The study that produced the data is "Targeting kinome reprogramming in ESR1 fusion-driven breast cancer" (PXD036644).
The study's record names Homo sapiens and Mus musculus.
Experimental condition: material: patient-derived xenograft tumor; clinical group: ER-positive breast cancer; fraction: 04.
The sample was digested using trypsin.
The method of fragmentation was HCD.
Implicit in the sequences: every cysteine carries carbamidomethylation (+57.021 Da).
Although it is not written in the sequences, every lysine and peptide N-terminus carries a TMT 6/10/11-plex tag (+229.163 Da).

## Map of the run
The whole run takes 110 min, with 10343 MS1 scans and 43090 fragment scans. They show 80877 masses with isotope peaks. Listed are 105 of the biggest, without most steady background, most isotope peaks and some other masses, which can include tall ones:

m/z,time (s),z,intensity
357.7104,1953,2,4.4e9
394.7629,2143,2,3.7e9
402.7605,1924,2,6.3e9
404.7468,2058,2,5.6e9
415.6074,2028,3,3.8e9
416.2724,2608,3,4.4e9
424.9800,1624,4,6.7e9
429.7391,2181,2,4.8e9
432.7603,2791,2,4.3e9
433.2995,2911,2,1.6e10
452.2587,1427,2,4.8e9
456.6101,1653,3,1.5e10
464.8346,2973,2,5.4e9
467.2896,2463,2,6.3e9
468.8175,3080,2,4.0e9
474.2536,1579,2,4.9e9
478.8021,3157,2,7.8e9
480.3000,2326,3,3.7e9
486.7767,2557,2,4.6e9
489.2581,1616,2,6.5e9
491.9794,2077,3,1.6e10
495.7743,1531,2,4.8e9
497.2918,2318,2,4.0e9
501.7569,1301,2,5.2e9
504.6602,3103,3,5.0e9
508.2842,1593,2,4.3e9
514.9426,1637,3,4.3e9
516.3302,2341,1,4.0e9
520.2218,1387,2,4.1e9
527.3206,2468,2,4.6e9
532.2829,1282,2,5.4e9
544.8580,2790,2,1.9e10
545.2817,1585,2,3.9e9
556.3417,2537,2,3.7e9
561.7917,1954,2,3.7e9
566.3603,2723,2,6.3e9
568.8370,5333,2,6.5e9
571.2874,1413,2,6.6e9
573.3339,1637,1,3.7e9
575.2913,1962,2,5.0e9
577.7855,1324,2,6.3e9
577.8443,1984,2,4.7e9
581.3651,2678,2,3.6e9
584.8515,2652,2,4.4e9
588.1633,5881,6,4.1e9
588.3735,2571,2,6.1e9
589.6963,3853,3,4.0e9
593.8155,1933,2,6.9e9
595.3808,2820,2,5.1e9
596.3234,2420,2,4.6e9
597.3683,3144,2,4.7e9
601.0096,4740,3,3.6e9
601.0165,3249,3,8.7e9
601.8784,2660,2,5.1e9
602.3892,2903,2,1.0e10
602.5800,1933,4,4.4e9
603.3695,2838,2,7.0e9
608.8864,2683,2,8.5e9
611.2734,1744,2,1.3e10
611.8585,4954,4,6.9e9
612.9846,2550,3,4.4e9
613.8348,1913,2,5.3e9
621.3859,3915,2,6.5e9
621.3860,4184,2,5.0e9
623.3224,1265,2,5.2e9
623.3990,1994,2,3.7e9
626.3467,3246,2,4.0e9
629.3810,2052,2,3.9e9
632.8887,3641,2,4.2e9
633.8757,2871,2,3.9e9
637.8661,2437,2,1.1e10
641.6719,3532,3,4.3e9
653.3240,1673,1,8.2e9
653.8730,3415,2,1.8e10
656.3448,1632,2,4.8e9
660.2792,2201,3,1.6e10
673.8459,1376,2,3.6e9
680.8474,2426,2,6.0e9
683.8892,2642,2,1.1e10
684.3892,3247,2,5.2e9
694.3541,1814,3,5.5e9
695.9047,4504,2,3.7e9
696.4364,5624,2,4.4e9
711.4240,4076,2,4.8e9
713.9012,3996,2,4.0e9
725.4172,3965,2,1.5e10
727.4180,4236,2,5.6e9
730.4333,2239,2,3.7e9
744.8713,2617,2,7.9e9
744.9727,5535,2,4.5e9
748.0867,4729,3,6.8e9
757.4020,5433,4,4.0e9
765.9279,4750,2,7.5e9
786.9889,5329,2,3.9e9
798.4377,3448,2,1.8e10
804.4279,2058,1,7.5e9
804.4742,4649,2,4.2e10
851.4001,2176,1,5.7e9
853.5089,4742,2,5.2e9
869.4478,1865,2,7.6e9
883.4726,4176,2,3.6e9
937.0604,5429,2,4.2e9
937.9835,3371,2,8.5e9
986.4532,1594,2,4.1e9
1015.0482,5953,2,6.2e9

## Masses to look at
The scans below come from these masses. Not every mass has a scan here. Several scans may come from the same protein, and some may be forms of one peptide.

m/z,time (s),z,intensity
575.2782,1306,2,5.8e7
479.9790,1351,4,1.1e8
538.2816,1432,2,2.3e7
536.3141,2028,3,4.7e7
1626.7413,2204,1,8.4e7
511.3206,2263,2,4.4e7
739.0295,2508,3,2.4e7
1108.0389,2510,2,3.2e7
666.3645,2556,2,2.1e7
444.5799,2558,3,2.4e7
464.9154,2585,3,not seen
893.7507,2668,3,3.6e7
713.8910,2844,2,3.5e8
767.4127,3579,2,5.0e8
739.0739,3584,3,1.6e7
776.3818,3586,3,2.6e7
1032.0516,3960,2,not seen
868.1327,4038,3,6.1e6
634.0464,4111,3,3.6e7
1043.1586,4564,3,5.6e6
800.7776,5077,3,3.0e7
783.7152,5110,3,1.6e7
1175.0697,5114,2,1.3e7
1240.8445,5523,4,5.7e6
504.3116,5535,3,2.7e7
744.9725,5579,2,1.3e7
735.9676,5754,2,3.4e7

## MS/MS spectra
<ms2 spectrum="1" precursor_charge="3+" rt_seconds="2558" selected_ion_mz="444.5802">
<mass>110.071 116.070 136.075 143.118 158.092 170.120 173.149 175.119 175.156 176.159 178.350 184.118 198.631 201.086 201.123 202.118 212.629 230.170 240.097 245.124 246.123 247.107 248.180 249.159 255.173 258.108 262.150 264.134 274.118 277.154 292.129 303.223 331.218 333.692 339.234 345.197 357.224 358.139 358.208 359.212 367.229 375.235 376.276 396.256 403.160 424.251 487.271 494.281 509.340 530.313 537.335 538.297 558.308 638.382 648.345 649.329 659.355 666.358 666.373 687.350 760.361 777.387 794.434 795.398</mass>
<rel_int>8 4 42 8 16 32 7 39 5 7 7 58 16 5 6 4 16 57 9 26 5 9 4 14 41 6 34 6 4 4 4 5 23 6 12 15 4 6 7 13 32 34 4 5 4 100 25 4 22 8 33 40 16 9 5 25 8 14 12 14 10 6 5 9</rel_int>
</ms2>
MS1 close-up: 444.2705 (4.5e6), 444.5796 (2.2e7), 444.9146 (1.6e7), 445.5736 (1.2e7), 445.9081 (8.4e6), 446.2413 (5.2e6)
Assignment: HGLEQYLSR
Chance of being right: 0.99
Ion assignments:
110.071 → immonium H
136.075 → immonium Y
158.092 → y1-NH3
175.119 → y1
184.118 → b1++
201.123 → internal LS
212.629 → b2++
230.170 → cleaved tag
240.097 → internal EQ-H2O
245.124 → y2-NH3
249.159 → internal YL-CO
258.108 → internal EQ
262.150 → y2
264.134 → internal QY-CO
277.154 → internal YL
292.129 → internal QY
333.692 → b4++
339.234 → a1
357.224 → y3-H2O
358.208 → y3-NH3
367.229 → b1
375.235 → y3
396.256 → a2
424.251 → b2
509.340 → a3
537.335 → b3
538.297 → y4
638.382 → a4
648.345 → y5-H2O
649.329 → y5-NH3
666.358 → y5
666.373 → b4
777.387 → y6-H2O
794.434 → b5
795.398 → y6

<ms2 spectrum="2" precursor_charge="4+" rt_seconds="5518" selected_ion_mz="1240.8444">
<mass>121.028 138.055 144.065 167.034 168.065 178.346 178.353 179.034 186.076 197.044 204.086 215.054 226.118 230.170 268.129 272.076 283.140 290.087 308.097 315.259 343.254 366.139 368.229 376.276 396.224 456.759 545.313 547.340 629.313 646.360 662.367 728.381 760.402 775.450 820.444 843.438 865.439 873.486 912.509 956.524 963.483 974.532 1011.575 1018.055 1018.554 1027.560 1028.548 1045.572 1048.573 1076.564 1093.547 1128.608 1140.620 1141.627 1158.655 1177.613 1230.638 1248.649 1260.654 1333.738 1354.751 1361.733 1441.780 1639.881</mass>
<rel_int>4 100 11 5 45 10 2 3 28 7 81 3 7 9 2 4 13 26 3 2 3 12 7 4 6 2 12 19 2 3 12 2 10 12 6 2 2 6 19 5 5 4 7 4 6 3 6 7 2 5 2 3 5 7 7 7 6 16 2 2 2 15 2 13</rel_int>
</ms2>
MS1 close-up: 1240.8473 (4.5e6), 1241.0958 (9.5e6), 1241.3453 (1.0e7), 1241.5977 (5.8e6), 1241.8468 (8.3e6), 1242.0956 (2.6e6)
Assignment: unidentified

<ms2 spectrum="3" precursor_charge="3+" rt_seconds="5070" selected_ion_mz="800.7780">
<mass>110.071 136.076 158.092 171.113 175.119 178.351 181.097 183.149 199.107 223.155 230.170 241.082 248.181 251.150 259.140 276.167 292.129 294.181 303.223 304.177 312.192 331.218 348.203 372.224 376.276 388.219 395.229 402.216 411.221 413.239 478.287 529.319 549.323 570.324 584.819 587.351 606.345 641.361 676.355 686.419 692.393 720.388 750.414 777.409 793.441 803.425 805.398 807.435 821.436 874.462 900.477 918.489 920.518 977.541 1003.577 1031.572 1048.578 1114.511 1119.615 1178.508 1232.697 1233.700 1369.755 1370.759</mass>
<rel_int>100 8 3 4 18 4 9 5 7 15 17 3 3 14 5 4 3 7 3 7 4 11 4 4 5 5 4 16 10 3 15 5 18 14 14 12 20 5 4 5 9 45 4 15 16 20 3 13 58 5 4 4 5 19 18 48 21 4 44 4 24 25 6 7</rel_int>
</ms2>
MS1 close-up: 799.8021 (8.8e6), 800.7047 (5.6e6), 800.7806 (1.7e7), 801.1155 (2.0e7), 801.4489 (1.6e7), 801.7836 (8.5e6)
Assignment: TFAGNTPLHLAAGLGYPTLTR
Chance of being right: 0.99
Ion assignments:
110.071 → immonium H
136.076 → immonium Y
158.092 → y1-NH3
171.113 → internal GL
175.119 → y1
181.097 → internal TP-H2O
199.107 → internal TP
223.155 → internal LH-CO
230.170 → cleaved tag
251.150 → internal LH
259.140 → y2-NH3
276.167 → y2
294.181 → y5++
303.223 → a1
312.192 → internal TPL
331.218 → b1
348.203 → internal PLH
372.224 → y3-NH3
413.239 → internal PTLT
478.287 → b2
549.323 → b3
570.324 → y5-NH3
584.819 → b9++
587.351 → y5
606.345 → b4
641.361 → b10++
692.393 → a5
720.388 → b5
750.414 → y6
793.441 → a6
803.425 → b6-H2O
807.435 → y7
821.436 → b6
900.477 → b7-H2O
918.489 → b7
920.518 → y8
977.541 → y9
1003.577 → a8
1031.572 → b8
1048.578 → y10
1119.615 → y11
1232.697 → y12
1233.700 → y12 isotope
1369.755 → y13
1370.759 → y13 isotope

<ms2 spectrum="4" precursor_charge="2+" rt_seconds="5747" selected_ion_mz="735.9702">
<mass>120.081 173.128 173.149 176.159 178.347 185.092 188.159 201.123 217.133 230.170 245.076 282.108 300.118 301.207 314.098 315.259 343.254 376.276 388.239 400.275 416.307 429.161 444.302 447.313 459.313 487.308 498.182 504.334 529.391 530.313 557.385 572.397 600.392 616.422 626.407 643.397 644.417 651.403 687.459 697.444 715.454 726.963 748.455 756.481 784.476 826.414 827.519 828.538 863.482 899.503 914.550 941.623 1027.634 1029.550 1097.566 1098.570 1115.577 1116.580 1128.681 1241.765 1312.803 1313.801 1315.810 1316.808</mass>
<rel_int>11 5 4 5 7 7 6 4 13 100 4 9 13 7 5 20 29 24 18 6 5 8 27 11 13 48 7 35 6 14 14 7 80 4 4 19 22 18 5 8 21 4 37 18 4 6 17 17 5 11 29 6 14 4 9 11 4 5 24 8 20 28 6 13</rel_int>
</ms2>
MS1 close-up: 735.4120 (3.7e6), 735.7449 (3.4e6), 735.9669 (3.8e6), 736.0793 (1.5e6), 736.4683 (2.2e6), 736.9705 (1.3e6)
Assignment: LTLSALLD(-18.01)GK
Chance of being right: 0.70
Runners-up: LTLSALID(-18.01)GK (prob. 0.20)
Ion assignments, taking the likeliest candidate:
230.170 → cleaved tag
315.259 → a1
343.254 → b1
376.276 → y1
416.307 → a2
444.302 → b2
529.391 → a3
530.313 → y3
557.385 → b3
616.422 → a4
626.407 → b4-H2O
643.397 → y4
644.417 → b4
687.459 → a5
697.444 → b5-H2O
715.454 → b5
726.963 → precursor-H2O++
756.481 → y5
827.519 → y6
828.538 → b6
914.550 → y7
941.623 → b7
1027.634 → y8
1128.681 → y9

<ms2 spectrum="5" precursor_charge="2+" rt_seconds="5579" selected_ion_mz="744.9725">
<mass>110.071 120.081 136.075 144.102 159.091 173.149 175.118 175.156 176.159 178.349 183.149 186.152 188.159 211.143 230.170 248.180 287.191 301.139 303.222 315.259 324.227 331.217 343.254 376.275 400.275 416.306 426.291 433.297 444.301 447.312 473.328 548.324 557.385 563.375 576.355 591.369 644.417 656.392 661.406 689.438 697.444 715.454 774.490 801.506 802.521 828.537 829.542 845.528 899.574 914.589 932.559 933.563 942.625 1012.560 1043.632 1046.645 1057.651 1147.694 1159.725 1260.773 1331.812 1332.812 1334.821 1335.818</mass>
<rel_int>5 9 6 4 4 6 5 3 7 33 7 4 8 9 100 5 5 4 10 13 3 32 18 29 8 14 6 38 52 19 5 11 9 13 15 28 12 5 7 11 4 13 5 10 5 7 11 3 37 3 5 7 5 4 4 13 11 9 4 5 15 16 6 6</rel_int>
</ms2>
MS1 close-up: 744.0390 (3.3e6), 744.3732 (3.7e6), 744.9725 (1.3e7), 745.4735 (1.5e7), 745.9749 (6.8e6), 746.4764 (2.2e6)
Assignment: LTLSALLDGK
Chance of being right: 0.50
Runners-up: LTLSALIDGK (prob. 0.50)
Ion assignments, taking the likeliest candidate:
230.170 → cleaved tag
315.259 → a1
343.254 → b1
376.275 → y1
416.306 → a2
426.291 → b2-H2O
433.297 → y2
444.301 → b2
548.324 → y3
557.385 → b3
644.417 → b4
661.406 → y4
697.444 → b5-H2O
715.454 → b5
774.490 → y5
828.537 → b6
845.528 → y6
932.559 → y7
Probably co-isolated: TLFPLIEAK, 2+, precursor 745.47. Ions: y2 447.312, y3 576.355, b3 591.369, y4 689.438, b5 801.506, y5 802.521, y6 899.574, b6 914.589, b7 1043.632, y7 1046.645, y8 1159.725

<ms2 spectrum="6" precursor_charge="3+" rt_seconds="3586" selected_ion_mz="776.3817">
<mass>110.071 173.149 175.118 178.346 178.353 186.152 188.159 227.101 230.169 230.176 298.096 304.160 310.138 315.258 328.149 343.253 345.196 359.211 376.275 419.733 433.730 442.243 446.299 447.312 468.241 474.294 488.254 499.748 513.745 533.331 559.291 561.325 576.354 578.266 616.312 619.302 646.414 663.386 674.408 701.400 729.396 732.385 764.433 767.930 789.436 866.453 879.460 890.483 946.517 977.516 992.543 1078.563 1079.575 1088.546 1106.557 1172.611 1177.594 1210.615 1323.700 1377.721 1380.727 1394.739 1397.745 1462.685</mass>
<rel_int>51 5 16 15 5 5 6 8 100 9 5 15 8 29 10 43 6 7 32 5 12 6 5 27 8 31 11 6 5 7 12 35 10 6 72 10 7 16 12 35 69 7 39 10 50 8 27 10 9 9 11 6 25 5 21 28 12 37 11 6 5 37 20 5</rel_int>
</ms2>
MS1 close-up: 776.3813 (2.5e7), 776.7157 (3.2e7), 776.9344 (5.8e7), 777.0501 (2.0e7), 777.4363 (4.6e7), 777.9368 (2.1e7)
Assignment: EEAGLHCEPETLLSVEER
Chance of being right: 0.99
Ion assignments:
110.071 → immonium H
175.118 → y1
230.169 → cleaved tag
304.160 → y2
310.138 → internal PET-H2O
328.149 → internal PET
359.211 → b1
433.730 → b6++
488.254 → b2
513.745 → b7++
559.291 → b3
578.266 → b8++
616.312 → b4
619.302 → y5
701.400 → a5
729.396 → b5
732.385 → y6
866.453 → b6
946.517 → y8
1172.611 → y10
Probably co-isolated: IMSIDTSEAK, 2+, precursor 776.93. Ions: y1 376.275, y2 447.312, b2 474.294, b3 561.325, y3 576.354, y4 663.386, b4 674.408, y5 764.433, b5 789.436, y6 879.460, b6 890.483, b7 977.516, y7 992.543, y8 1079.575, b8 1106.557, b9 1177.594, y9 1210.615

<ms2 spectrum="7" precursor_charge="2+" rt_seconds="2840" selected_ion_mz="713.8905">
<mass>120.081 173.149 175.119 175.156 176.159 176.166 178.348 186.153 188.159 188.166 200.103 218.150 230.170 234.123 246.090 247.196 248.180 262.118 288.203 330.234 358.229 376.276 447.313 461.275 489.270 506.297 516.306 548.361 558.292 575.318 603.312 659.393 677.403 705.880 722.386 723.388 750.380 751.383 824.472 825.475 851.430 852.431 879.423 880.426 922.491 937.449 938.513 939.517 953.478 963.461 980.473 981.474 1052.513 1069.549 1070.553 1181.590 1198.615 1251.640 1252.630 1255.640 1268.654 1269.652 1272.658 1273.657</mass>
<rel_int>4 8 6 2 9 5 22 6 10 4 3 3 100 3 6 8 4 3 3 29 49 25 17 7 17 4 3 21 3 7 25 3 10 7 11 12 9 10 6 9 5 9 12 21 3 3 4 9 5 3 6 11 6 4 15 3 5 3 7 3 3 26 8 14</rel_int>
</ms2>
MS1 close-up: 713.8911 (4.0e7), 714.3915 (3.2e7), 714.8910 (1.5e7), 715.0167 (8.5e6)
Assignment: QMNFETAK
Chance of being right: 0.99
Ion assignments:
120.081 → immonium F
230.170 → cleaved tag
330.234 → a1
358.229 → b1
376.276 → y1
447.313 → y2
461.275 → a2
489.270 → b2
548.361 → y3
575.318 → a3
603.312 → b3
659.393 → y4-H2O
677.403 → y4
722.386 → a4
750.380 → b4
824.472 → y5
851.430 → a5
879.423 → b5
938.513 → y6
980.473 → b6
1069.549 → y7

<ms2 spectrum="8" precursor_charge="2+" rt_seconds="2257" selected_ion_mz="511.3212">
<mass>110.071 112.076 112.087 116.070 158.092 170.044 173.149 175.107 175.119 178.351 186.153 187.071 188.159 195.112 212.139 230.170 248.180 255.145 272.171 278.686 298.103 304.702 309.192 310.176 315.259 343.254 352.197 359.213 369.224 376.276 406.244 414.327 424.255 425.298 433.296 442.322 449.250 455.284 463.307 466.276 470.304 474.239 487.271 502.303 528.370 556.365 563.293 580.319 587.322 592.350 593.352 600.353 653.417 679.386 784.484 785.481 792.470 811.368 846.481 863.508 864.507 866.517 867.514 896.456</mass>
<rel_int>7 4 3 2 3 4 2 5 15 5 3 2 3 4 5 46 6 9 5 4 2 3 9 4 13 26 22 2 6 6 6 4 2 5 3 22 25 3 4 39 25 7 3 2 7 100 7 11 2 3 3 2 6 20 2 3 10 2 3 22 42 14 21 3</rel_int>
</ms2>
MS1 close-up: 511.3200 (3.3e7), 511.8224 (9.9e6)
Assignment: LVNPPPR
Chance of being right: 0.99
Ion assignments:
112.087 → immonium R-NH3
158.092 → y1-NH3
175.119 → y1
195.112 → internal PP
230.170 → cleaved tag
255.145 → y2-NH3
272.171 → y2
315.259 → a1
343.254 → b1
352.197 → y3-NH3
369.224 → y3
414.327 → a2
442.322 → b2
449.250 → y4-NH3
466.276 → y4
528.370 → a3
556.365 → b3
563.293 → y5-NH3
580.319 → y5
653.417 → b4
679.386 → y6

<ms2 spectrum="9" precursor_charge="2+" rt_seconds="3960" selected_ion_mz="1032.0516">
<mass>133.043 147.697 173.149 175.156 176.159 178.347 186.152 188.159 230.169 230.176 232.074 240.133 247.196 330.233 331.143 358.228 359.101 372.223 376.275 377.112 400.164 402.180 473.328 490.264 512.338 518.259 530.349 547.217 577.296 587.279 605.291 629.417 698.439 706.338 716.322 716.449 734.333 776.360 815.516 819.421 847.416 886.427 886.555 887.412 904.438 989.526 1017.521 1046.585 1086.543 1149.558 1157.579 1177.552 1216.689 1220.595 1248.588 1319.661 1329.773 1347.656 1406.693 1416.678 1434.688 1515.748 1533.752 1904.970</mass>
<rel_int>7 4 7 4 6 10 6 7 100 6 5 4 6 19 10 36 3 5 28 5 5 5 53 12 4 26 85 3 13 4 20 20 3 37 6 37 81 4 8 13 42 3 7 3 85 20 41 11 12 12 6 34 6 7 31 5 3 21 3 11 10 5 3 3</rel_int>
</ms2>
Assignment: QCSELGICAVSVGPK
Chance of being right: 0.99
Ion assignments:
133.043 → immonium C(cam)
230.169 → cleaved tag
232.074 → internal CA
330.233 → a1
331.143 → internal GIC
358.228 → b1
359.101 → internal CSE-H2O
376.275 → y1
377.112 → internal CSE
402.180 → internal GICA
473.328 → y2
490.264 → a2
512.338 → y3-H2O
518.259 → b2
530.349 → y3
577.296 → a3
587.279 → b3-H2O
605.291 → b3
629.417 → y4
698.439 → y5-H2O
706.338 → a4
716.322 → b4-H2O
716.449 → y5
734.333 → b4
815.516 → y6
819.421 → a5
847.416 → b5
886.427 → b6-H2O
886.555 → y7
887.412 → b6-NH3
904.438 → b6
989.526 → a7
1017.521 → b7
1046.585 → y8
1149.558 → a8
1177.552 → b8
1216.689 → y10
1220.595 → a9
1248.588 → b9
1319.661 → a10
1329.773 → y11
1347.656 → b10
1406.693 → a11
1416.678 → b11-H2O
1434.688 → b11
1515.748 → b12-H2O
1533.752 → b12

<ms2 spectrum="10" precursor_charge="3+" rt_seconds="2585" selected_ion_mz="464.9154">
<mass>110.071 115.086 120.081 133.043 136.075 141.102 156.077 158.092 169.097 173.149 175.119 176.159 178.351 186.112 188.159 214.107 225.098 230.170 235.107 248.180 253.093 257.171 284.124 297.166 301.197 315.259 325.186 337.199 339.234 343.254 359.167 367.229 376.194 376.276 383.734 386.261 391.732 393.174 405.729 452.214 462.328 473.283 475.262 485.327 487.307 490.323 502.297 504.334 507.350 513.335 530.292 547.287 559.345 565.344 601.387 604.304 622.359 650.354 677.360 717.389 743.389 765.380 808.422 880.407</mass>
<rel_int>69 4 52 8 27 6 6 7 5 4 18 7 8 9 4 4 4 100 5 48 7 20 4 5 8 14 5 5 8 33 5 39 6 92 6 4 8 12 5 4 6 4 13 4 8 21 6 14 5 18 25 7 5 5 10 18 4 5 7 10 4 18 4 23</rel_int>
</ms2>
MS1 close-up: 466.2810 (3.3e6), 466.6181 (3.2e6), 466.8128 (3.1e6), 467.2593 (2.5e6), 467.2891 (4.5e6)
Assignment: LFCDDHK
Chance of being right: 0.98
Ion assignments:
110.071 → immonium H
120.081 → immonium F
133.043 → immonium C(cam)
225.098 → internal DH-CO
230.170 → cleaved tag
253.093 → internal DH
257.171 → y2++
315.259 → a1
343.254 → b1
376.276 → y1
452.214 → y5++
462.328 → a2
490.323 → b2
513.335 → y2
622.359 → a3
650.354 → b3
743.389 → y4
765.380 → b4
880.407 → b5

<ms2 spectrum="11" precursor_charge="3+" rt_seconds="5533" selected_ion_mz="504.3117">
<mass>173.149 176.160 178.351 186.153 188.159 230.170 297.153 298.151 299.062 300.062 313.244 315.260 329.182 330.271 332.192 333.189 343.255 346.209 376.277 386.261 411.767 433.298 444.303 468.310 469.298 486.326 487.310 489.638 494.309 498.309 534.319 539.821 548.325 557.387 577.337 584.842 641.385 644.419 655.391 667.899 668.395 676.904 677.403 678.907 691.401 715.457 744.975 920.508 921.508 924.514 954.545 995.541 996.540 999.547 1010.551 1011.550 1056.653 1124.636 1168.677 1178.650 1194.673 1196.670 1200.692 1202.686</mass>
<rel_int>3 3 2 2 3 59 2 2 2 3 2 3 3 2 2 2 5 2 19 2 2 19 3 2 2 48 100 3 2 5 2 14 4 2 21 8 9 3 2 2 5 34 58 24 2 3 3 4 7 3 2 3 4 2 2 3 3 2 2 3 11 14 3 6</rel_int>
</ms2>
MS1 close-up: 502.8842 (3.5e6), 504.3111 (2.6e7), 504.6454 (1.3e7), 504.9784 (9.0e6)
Assignment: LTLSALLDGK plus a sodium ion in place of a proton (+21.982 Da), site not determined
Chance of being right: 0.30
Runners-up: LTLSALIDGK, carrying a sodium ion in place of a proton (+21.982 Da) at an undetermined site (prob. 0.10)
Ion assignments, taking the likeliest candidate:
230.170 → cleaved tag
315.260 → a1
343.255 → b1
376.277 → y1
433.298 → y2
444.303 → b2
498.309 → precursor-H2O+++
534.319 → y8++
557.387 → b3
584.842 → y9++
644.419 → b4
715.457 → b5
954.545 → y7
1168.677 → y9

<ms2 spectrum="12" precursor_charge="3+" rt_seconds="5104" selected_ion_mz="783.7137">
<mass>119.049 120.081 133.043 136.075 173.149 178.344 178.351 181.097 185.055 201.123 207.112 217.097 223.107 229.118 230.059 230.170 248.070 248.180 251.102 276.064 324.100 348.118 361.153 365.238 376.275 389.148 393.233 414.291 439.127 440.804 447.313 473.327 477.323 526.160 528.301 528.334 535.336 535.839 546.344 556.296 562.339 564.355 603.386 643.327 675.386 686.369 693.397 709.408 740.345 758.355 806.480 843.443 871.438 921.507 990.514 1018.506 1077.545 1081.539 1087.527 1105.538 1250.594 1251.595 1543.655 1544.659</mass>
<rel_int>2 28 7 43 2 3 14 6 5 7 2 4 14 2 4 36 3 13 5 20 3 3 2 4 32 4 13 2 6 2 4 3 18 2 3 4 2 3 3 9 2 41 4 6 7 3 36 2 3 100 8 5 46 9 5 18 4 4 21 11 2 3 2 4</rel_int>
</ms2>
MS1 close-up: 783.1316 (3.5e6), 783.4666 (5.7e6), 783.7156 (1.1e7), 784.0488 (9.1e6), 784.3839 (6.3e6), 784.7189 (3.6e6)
Assignment: YYSDLFSYCDIESTK
Chance of being right: 0.99
Ion assignments:
120.081 → immonium F
133.043 → immonium C(cam)
136.075 → immonium Y
201.123 → internal DL-CO
223.107 → internal YS-CO
229.118 → internal DL
230.170 → cleaved tag
248.070 → internal CD-CO
251.102 → internal YS
276.064 → internal CD
324.100 → internal YC
365.238 → a1
376.275 → y1
389.148 → internal CDI
393.233 → b1
439.127 → internal YCD
477.323 → y2
526.160 → internal SYCD
528.301 → a2
546.344 → y3-H2O
556.296 → b2
564.355 → y3
643.327 → b3
675.386 → y4-H2O
693.397 → y4
740.345 → b4-H2O
758.355 → b4
806.480 → y5
843.443 → a5
871.438 → b5
921.507 → y6
990.514 → a6
1018.506 → b6
1077.545 → a7
1081.539 → y7
1087.527 → b7-H2O
1105.538 → b7
1250.594 → b8-H2O
1251.595 → b8-H2O isotope
1543.655 → b10
1544.659 → b10 isotope

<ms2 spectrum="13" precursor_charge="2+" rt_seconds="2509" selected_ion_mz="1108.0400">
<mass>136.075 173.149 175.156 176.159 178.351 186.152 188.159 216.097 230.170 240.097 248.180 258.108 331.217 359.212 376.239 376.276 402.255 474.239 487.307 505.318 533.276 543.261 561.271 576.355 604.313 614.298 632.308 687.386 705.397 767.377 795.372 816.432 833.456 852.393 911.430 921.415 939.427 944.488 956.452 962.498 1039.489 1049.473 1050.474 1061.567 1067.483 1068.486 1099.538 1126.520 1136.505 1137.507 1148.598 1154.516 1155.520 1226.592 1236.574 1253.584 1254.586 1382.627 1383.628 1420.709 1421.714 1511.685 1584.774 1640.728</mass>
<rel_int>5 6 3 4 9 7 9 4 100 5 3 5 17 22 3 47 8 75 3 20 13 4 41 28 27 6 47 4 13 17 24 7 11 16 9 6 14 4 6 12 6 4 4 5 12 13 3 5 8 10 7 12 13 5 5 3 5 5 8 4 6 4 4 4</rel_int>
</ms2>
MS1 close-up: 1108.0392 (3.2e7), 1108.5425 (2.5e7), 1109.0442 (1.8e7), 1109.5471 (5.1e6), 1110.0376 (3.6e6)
Assignment: EDSAYGSQSVEQEAEK
Chance of being right: 0.99
Ion assignments:
136.075 → immonium Y
216.097 → internal SQ
230.170 → cleaved tag
240.097 → internal EQ-H2O
258.108 → internal EQ
331.217 → a1
359.212 → b1
376.276 → y1
474.239 → b2
487.307 → y2-H2O
505.318 → y2
533.276 → a3
543.261 → b3-H2O
561.271 → b3
576.355 → y3
604.313 → a4
614.298 → b4-H2O
632.308 → b4
687.386 → y4-H2O
705.397 → y4
767.377 → a5
795.372 → b5
816.432 → y5-NH3
833.456 → y5
852.393 → b6
911.430 → a7
921.415 → b7-H2O
939.427 → b7
944.488 → y6-H2O
962.498 → y6
1039.489 → a8
1049.473 → b8-H2O
1050.474 → b8-H2O isotope
1061.567 → y7
1067.483 → b8
1068.486 → b8 isotope
1099.538 → precursor-NH3++
1126.520 → a9
1136.505 → b9-H2O
1137.507 → b9-H2O isotope
1148.598 → y8
1154.516 → b9
1155.520 → b9 isotope
1253.584 → b10
1254.586 → b10 isotope
1382.627 → b11
1383.628 → b11 isotope
1420.709 → y11
1421.714 → y11 isotope

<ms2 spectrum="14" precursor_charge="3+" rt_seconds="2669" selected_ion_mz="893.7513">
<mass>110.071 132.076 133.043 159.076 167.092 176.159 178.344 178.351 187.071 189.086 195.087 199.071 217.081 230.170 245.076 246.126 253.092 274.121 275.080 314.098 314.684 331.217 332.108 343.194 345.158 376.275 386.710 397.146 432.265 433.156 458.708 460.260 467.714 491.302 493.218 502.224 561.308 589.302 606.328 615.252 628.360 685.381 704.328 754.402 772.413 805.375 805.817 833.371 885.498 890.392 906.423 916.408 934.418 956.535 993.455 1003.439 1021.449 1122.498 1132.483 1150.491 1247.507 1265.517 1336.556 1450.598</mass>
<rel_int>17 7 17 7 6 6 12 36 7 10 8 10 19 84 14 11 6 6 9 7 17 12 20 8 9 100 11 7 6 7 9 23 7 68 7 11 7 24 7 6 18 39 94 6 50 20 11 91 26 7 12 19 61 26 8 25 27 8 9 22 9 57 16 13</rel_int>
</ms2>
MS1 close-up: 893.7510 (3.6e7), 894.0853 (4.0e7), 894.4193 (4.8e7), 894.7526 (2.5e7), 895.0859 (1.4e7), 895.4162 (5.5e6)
Assignment: TEEDETSEDANCLALSGHDK
Chance of being right: 0.99
Ion assignments:
110.071 → immonium H
133.043 → immonium C(cam)
159.076 → internal DA-CO
167.092 → internal GH-CO
187.071 → internal DA
189.086 → internal TS
195.087 → internal GH
199.071 → internal SE-H2O
217.081 → internal SE
230.170 → cleaved tag
245.076 → internal ED
246.126 → internal CL-CO
253.092 → internal HD
274.121 → internal CL
275.080 → internal NC
314.098 → internal SED-H2O
314.684 → y3++
331.217 → b1
332.108 → internal SED
343.194 → y4++
345.158 → internal CLA
376.275 → y1
386.710 → y5++
397.146 → internal SGHD
432.265 → a2
433.156 → internal DETS
460.260 → b2
491.302 → y2
561.308 → a3
589.302 → b3
606.328 → y9-H2O++
628.360 → y3
685.381 → y4
704.328 → b4
754.402 → y5-H2O
772.413 → y5
805.375 → a5
833.371 → b5
885.498 → y6
906.423 → a6
916.408 → b6-H2O
934.418 → b6
956.535 → y7
993.455 → a7
1003.439 → b7-H2O
1021.449 → b7
1122.498 → a8
1132.483 → b8-H2O
1150.491 → b8
1247.507 → b9-H2O
1265.517 → b9
1336.556 → b10
1450.598 → b11

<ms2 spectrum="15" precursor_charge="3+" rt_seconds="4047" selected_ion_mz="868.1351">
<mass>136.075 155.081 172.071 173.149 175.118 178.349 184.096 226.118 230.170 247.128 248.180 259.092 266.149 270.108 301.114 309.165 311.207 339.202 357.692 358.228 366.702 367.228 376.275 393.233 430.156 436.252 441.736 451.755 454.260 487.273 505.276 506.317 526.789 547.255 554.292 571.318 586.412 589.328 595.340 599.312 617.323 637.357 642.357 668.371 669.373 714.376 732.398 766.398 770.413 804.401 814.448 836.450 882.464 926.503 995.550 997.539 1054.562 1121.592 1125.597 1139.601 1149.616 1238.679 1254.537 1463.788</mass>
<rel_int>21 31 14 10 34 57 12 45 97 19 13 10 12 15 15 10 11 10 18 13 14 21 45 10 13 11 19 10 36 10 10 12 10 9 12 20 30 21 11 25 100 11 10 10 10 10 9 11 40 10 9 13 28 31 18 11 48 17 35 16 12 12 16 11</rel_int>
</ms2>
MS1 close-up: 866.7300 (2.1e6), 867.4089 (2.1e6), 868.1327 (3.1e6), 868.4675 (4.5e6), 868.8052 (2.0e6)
Assignment: HSYPPALGSPGALAGAGVGAAGPLER
Chance of being right: 0.99
Ion assignments:
136.075 → immonium Y
155.081 → internal PG
175.118 → y1
226.118 → internal PGA
230.170 → cleaved tag
266.149 → internal PPA
309.165 → b3++
339.202 → internal PALG
357.692 → b4++
367.228 → b1
436.252 → b2-H2O
441.736 → b6++
454.260 → b2
526.789 → b8++
554.292 → y5-NH3
571.318 → y5
589.328 → a3
599.312 → b3-H2O
617.323 → b3
642.357 → y6
714.376 → b4
732.398 → y17++
770.413 → y8
882.464 → b6
926.503 → y10
995.550 → b7
997.539 → y11
1054.562 → y12
1121.592 → b9-H2O
1125.597 → y13
1139.601 → b9
1238.679 → y14
1463.788 → y17

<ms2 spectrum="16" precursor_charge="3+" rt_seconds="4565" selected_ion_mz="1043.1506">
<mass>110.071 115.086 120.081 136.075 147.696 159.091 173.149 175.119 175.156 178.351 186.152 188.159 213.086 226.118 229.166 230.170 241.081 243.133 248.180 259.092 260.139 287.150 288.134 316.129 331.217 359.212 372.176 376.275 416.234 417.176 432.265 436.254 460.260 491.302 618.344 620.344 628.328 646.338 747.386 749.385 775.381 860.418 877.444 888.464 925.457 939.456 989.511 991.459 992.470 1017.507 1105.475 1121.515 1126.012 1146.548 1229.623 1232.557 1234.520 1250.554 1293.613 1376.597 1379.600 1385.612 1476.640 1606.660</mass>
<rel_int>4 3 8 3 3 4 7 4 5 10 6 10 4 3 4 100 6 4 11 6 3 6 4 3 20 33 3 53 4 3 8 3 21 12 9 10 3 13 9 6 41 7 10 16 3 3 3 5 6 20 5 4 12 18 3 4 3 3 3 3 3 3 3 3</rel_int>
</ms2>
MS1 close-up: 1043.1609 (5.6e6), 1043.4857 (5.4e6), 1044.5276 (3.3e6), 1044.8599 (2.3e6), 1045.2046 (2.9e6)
Assignment: ETWELEEFREGIEEEDQEEDK
Chance of being right: 0.90
Ion assignments:
120.081 → immonium F
159.091 → immonium W
230.170 → cleaved tag
241.081 → internal EE-H2O
243.133 → internal EL
259.092 → internal EE
260.139 → internal TW-CO
288.134 → internal TW
316.129 → internal WE
331.217 → a1
359.212 → b1
372.176 → internal ELE
376.275 → y1
417.176 → internal TWE
432.265 → a2
460.260 → b2
491.302 → y2
618.344 → a3
620.344 → y3
628.328 → b3-H2O
646.338 → b3
747.386 → a4
749.385 → y4
775.381 → b4
860.418 → y5-NH3
877.444 → y5
888.464 → b5
939.456 → b13++
989.511 → a6
991.459 → y14++
992.470 → y6
1017.507 → b6
1121.515 → y7
1126.012 → b16++
1146.548 → b7
1250.554 → y8
1293.613 → b8
1376.597 → b20++
1379.600 → y9

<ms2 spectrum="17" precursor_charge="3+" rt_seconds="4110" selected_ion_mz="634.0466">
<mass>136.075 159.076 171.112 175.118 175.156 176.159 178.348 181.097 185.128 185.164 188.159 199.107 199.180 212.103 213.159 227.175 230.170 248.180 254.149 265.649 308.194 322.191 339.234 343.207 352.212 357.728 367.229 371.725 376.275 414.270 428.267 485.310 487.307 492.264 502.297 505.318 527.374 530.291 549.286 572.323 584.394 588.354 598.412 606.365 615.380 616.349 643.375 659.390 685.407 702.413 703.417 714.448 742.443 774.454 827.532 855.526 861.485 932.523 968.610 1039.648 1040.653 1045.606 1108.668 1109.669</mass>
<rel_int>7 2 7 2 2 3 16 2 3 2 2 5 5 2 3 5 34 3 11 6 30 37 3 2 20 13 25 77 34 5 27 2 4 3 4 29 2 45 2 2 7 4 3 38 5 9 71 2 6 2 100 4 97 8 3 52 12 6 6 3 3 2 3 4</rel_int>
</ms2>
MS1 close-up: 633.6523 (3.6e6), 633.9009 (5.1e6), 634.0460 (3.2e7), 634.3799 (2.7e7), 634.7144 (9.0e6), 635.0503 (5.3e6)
Assignment: HYIVLLASAPTEK
Chance of being right: 0.99
Ion assignments:
136.075 → immonium Y
159.076 → internal AS
171.112 → internal PT-CO
181.097 → internal PT-H2O
185.128 → internal LA
185.164 → internal IV-CO
199.107 → internal PT
199.180 → internal LL-CO
213.159 → internal IV
227.175 → internal LL
230.170 → cleaved tag
265.649 → b2++
322.191 → b3++
339.234 → a1
343.207 → y4-H2O++
352.212 → y4++
367.229 → b1
371.725 → b4++
376.275 → y1
428.267 → b5++
487.307 → y2-H2O
502.297 → a2
505.318 → y2
530.291 → b2
588.354 → y3-H2O
606.365 → y3
615.380 → a3
643.375 → b3
685.407 → y4-H2O
703.417 → y4
714.448 → a4
742.443 → b4
774.454 → y5
827.532 → a5
855.526 → b5
861.485 → y6
932.523 → y7
968.610 → b6
1039.648 → b7
1040.653 → b7 isotope
1045.606 → y8
1108.668 → b8-H2O

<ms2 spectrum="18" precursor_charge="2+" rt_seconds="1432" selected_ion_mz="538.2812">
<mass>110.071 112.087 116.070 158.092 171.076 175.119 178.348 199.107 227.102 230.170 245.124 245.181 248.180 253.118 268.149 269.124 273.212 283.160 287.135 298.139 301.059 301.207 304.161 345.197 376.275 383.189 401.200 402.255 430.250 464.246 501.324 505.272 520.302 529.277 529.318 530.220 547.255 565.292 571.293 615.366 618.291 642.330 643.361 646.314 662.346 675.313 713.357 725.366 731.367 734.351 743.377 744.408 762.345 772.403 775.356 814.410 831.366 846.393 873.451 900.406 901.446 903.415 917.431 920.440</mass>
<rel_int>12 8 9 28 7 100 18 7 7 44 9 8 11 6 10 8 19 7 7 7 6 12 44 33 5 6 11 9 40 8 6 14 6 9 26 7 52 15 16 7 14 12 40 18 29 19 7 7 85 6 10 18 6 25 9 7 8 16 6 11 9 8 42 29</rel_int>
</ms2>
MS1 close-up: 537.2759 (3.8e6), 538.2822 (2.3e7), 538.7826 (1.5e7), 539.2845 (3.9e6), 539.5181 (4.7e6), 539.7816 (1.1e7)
Assignment: AEVNEER
Chance of being right: 0.98
Ion assignments:
112.087 → immonium R-NH3
158.092 → y1-NH3
175.119 → y1
230.170 → cleaved tag
273.212 → a1
287.135 → y2-NH3
301.207 → b1
304.161 → y2
402.255 → a2
430.250 → b2
501.324 → a3
529.277 → precursor-H2O++
529.318 → b3
530.220 → y4-NH3
615.366 → a4
643.361 → b4
646.314 → y5
744.408 → a5
772.403 → b5
775.356 → y6
873.451 → a6
901.446 → b6

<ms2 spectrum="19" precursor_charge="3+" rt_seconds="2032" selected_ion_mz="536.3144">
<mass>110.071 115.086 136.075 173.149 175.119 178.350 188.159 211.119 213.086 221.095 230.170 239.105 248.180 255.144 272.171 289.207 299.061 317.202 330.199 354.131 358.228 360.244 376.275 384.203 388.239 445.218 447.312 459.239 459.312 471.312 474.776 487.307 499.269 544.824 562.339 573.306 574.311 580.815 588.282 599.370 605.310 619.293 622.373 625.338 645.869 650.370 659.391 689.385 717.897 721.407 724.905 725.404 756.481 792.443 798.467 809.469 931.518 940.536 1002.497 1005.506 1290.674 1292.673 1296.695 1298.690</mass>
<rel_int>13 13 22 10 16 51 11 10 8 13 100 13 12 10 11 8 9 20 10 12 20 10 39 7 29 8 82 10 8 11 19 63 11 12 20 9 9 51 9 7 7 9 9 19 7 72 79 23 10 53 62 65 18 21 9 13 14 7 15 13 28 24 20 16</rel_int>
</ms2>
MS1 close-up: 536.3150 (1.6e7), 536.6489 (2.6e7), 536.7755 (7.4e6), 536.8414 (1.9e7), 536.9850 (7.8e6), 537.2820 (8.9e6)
Assignment: SAVYAARPDAK
Chance of being right: 0.99
Ion assignments:
136.075 → immonium Y
213.086 → internal PD
230.170 → cleaved tag
289.207 → a1
317.202 → b1
330.199 → y4++
360.244 → a2
376.275 → y1
388.239 → b2
447.312 → y2
459.312 → a3
474.776 → b7++
487.307 → b3
562.339 → y3
580.815 → b9++
622.373 → a4
645.869 → y10++
650.370 → b4
659.391 → y4
721.407 → b5
792.443 → b6
798.467 → y5-NH3
931.518 → b7-NH3
940.536 → y7-NH3

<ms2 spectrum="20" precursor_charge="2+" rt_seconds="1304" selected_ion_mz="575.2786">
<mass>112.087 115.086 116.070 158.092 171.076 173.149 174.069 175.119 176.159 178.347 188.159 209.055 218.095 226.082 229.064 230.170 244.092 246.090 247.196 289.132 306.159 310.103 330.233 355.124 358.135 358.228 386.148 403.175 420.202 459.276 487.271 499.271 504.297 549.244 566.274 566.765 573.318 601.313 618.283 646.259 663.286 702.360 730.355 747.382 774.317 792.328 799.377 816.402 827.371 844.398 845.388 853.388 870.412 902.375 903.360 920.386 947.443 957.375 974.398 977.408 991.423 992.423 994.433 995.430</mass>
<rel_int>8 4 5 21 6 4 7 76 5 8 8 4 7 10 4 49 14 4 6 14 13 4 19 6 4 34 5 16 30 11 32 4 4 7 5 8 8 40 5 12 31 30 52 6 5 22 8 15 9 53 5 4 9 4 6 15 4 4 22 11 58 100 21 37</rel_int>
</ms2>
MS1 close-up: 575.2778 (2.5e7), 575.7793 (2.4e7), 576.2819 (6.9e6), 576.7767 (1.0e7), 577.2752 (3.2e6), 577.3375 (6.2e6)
Assignment: QENENMR
Chance of being right: 0.99
Ion assignments:
112.087 → immonium R-NH3
158.092 → y1-NH3
175.119 → y1
218.095 → internal NM-CO
226.082 → internal EN-H2O
230.170 → cleaved tag
244.092 → internal EN
246.090 → internal NM
289.132 → y2-NH3
306.159 → y2
330.233 → a1
358.135 → internal NEN
358.228 → b1
403.175 → y3-NH3
420.202 → y3
459.276 → a2
487.271 → b2
549.244 → y4
566.274 → precursor-H2O++
566.765 → precursor-NH3++
573.318 → a3
601.313 → b3
646.259 → y5-NH3
663.286 → y5
702.360 → a4
730.355 → b4
774.317 → y6-H2O
792.328 → y6
816.402 → a5
827.371 → b5-NH3
844.398 → b5

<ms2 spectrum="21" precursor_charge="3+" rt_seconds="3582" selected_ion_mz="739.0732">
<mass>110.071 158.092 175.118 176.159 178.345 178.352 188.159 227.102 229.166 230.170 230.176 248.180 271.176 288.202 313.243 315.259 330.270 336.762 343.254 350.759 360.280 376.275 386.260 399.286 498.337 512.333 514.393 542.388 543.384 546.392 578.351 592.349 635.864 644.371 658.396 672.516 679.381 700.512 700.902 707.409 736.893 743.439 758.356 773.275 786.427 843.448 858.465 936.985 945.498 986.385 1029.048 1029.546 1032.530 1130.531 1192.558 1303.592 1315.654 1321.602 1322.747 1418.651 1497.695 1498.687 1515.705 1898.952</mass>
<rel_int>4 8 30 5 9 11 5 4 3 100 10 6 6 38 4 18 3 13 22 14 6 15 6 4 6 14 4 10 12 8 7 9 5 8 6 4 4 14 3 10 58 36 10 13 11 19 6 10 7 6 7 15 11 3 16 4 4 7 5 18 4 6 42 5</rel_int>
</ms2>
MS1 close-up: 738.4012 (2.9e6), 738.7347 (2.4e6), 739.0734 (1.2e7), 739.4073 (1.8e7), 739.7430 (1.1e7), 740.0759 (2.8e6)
Assignment: IKPPECSSDVNLELR
Chance of being right: 0.99
Ion assignments:
158.092 → y1-NH3
175.118 → y1
227.102 → internal PE
230.170 → cleaved tag
271.176 → y2-NH3
288.202 → y2
315.259 → a1
343.254 → b1
350.759 → b2++
399.286 → b3++
512.333 → b5++
592.349 → b6++
635.864 → b7++
644.371 → y5
672.516 → a2
679.381 → b8++
700.512 → b2
736.893 → b9++
743.439 → y6
758.356 → y13++
786.427 → b10++
843.448 → b11++
858.465 → y7
936.985 → y14++
945.498 → y8
1032.530 → y9
1192.558 → y10
1303.592 → y11-H2O
1321.602 → y11
1418.651 → y12
1497.695 → y13-H2O
1498.687 → y13-NH3
1515.705 → y13

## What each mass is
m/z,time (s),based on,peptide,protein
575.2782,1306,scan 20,QENENMR,DAAM1
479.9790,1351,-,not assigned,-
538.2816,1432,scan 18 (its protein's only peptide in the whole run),AEVNEER,Tut7 (rests on one peptide)
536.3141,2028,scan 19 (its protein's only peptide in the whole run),SAVYAARPDAK,Add1 (rests on one peptide)
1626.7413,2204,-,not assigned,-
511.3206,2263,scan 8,LVNPPPR,PAPOLA
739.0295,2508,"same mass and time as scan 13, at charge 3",EDSAYGSQSVEQEAEK,NFKB2
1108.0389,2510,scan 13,EDSAYGSQSVEQEAEK,NFKB2
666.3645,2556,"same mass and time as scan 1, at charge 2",HGLEQYLSR,CAMLG
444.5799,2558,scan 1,HGLEQYLSR,CAMLG
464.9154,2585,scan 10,LFCDDHK,LAS1L
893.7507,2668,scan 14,TEEDETSEDANCLALSGHDK,PAPOLA
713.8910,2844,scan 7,QMNFETAK,VDAC1
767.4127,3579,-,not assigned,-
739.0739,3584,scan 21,IKPPECSSDVNLELR,CAMLG
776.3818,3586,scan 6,EEAGLHCEPETLLSVEER,NUDT18
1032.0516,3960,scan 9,QCSELGICAVSVGPK,NFKB2
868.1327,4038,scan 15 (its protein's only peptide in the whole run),HSYPPALGSPGALAGAGVGAAGPLER,AJUBA (rests on one peptide)
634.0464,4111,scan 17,HYIVLLASAPTEK,PAPOLA (or a close relative)
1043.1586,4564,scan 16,ETWELEEFREGIEEEDQEEDK,LAS1L
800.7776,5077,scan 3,TFAGNTPLHLAAGLGYPTLTR,NFKB2
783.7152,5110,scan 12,YYSDLFSYCDIESTK,REPS1
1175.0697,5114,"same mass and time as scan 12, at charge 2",YYSDLFSYCDIESTK,REPS1
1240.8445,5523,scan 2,not assigned,-
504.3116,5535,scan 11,"LTLSALLDGK and a sodium ion in place of a proton (+21.982 Da), position not fixed by the fragments (only a guess)","VDAC1 (or a close relative), if the peptide is right"
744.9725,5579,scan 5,LTLSALLDGK (I or L uncertain),VDAC1 (or a close relative)
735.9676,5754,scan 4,LTLSALLD(-18.01)GK (I or L uncertain),VDAC1 (or a close relative)

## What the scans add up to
- Scans 1 and 21: 2 peptides of Guided entry of tail-anchored proteins factor CAMLG (CAMLG, P49069, Homo sapiens). These scans cover residues 118-132 and 150-158 of its 296 residues.
- Scans 3, 9 and 13: 3 peptides of Nuclear factor NF-kappa-B p100 subunit (NFKB2, Q00653, Homo sapiens). These scans cover residues 113-127, 665-685 and 864-879 of its 900 residues.
- Scans 4, 5 and 7: 2 peptides of Non-selective voltage-gated ion channel VDAC1 (VDAC1, P21796, Homo sapiens). These scans cover residues 154-161 and 257-266 of its 283 residues. 1 of the peptides could also come from a close relative. Scan 11 may belong here too.
- Scans 8, 14 and 17: 3 peptides of Poly(A) polymerase alpha (PAPOLA, P51003, Homo sapiens). These scans cover residues 373-385, 621-627 and 666-685 of its 745 residues. 1 of the peptides could also come from a close relative.
- Scans 10 and 16: 2 peptides of Ribosomal biogenesis protein LAS1L (LAS1L, Q9Y4W2, Homo sapiens). These scans cover residues 58-64 and 195-215 of its 734 residues.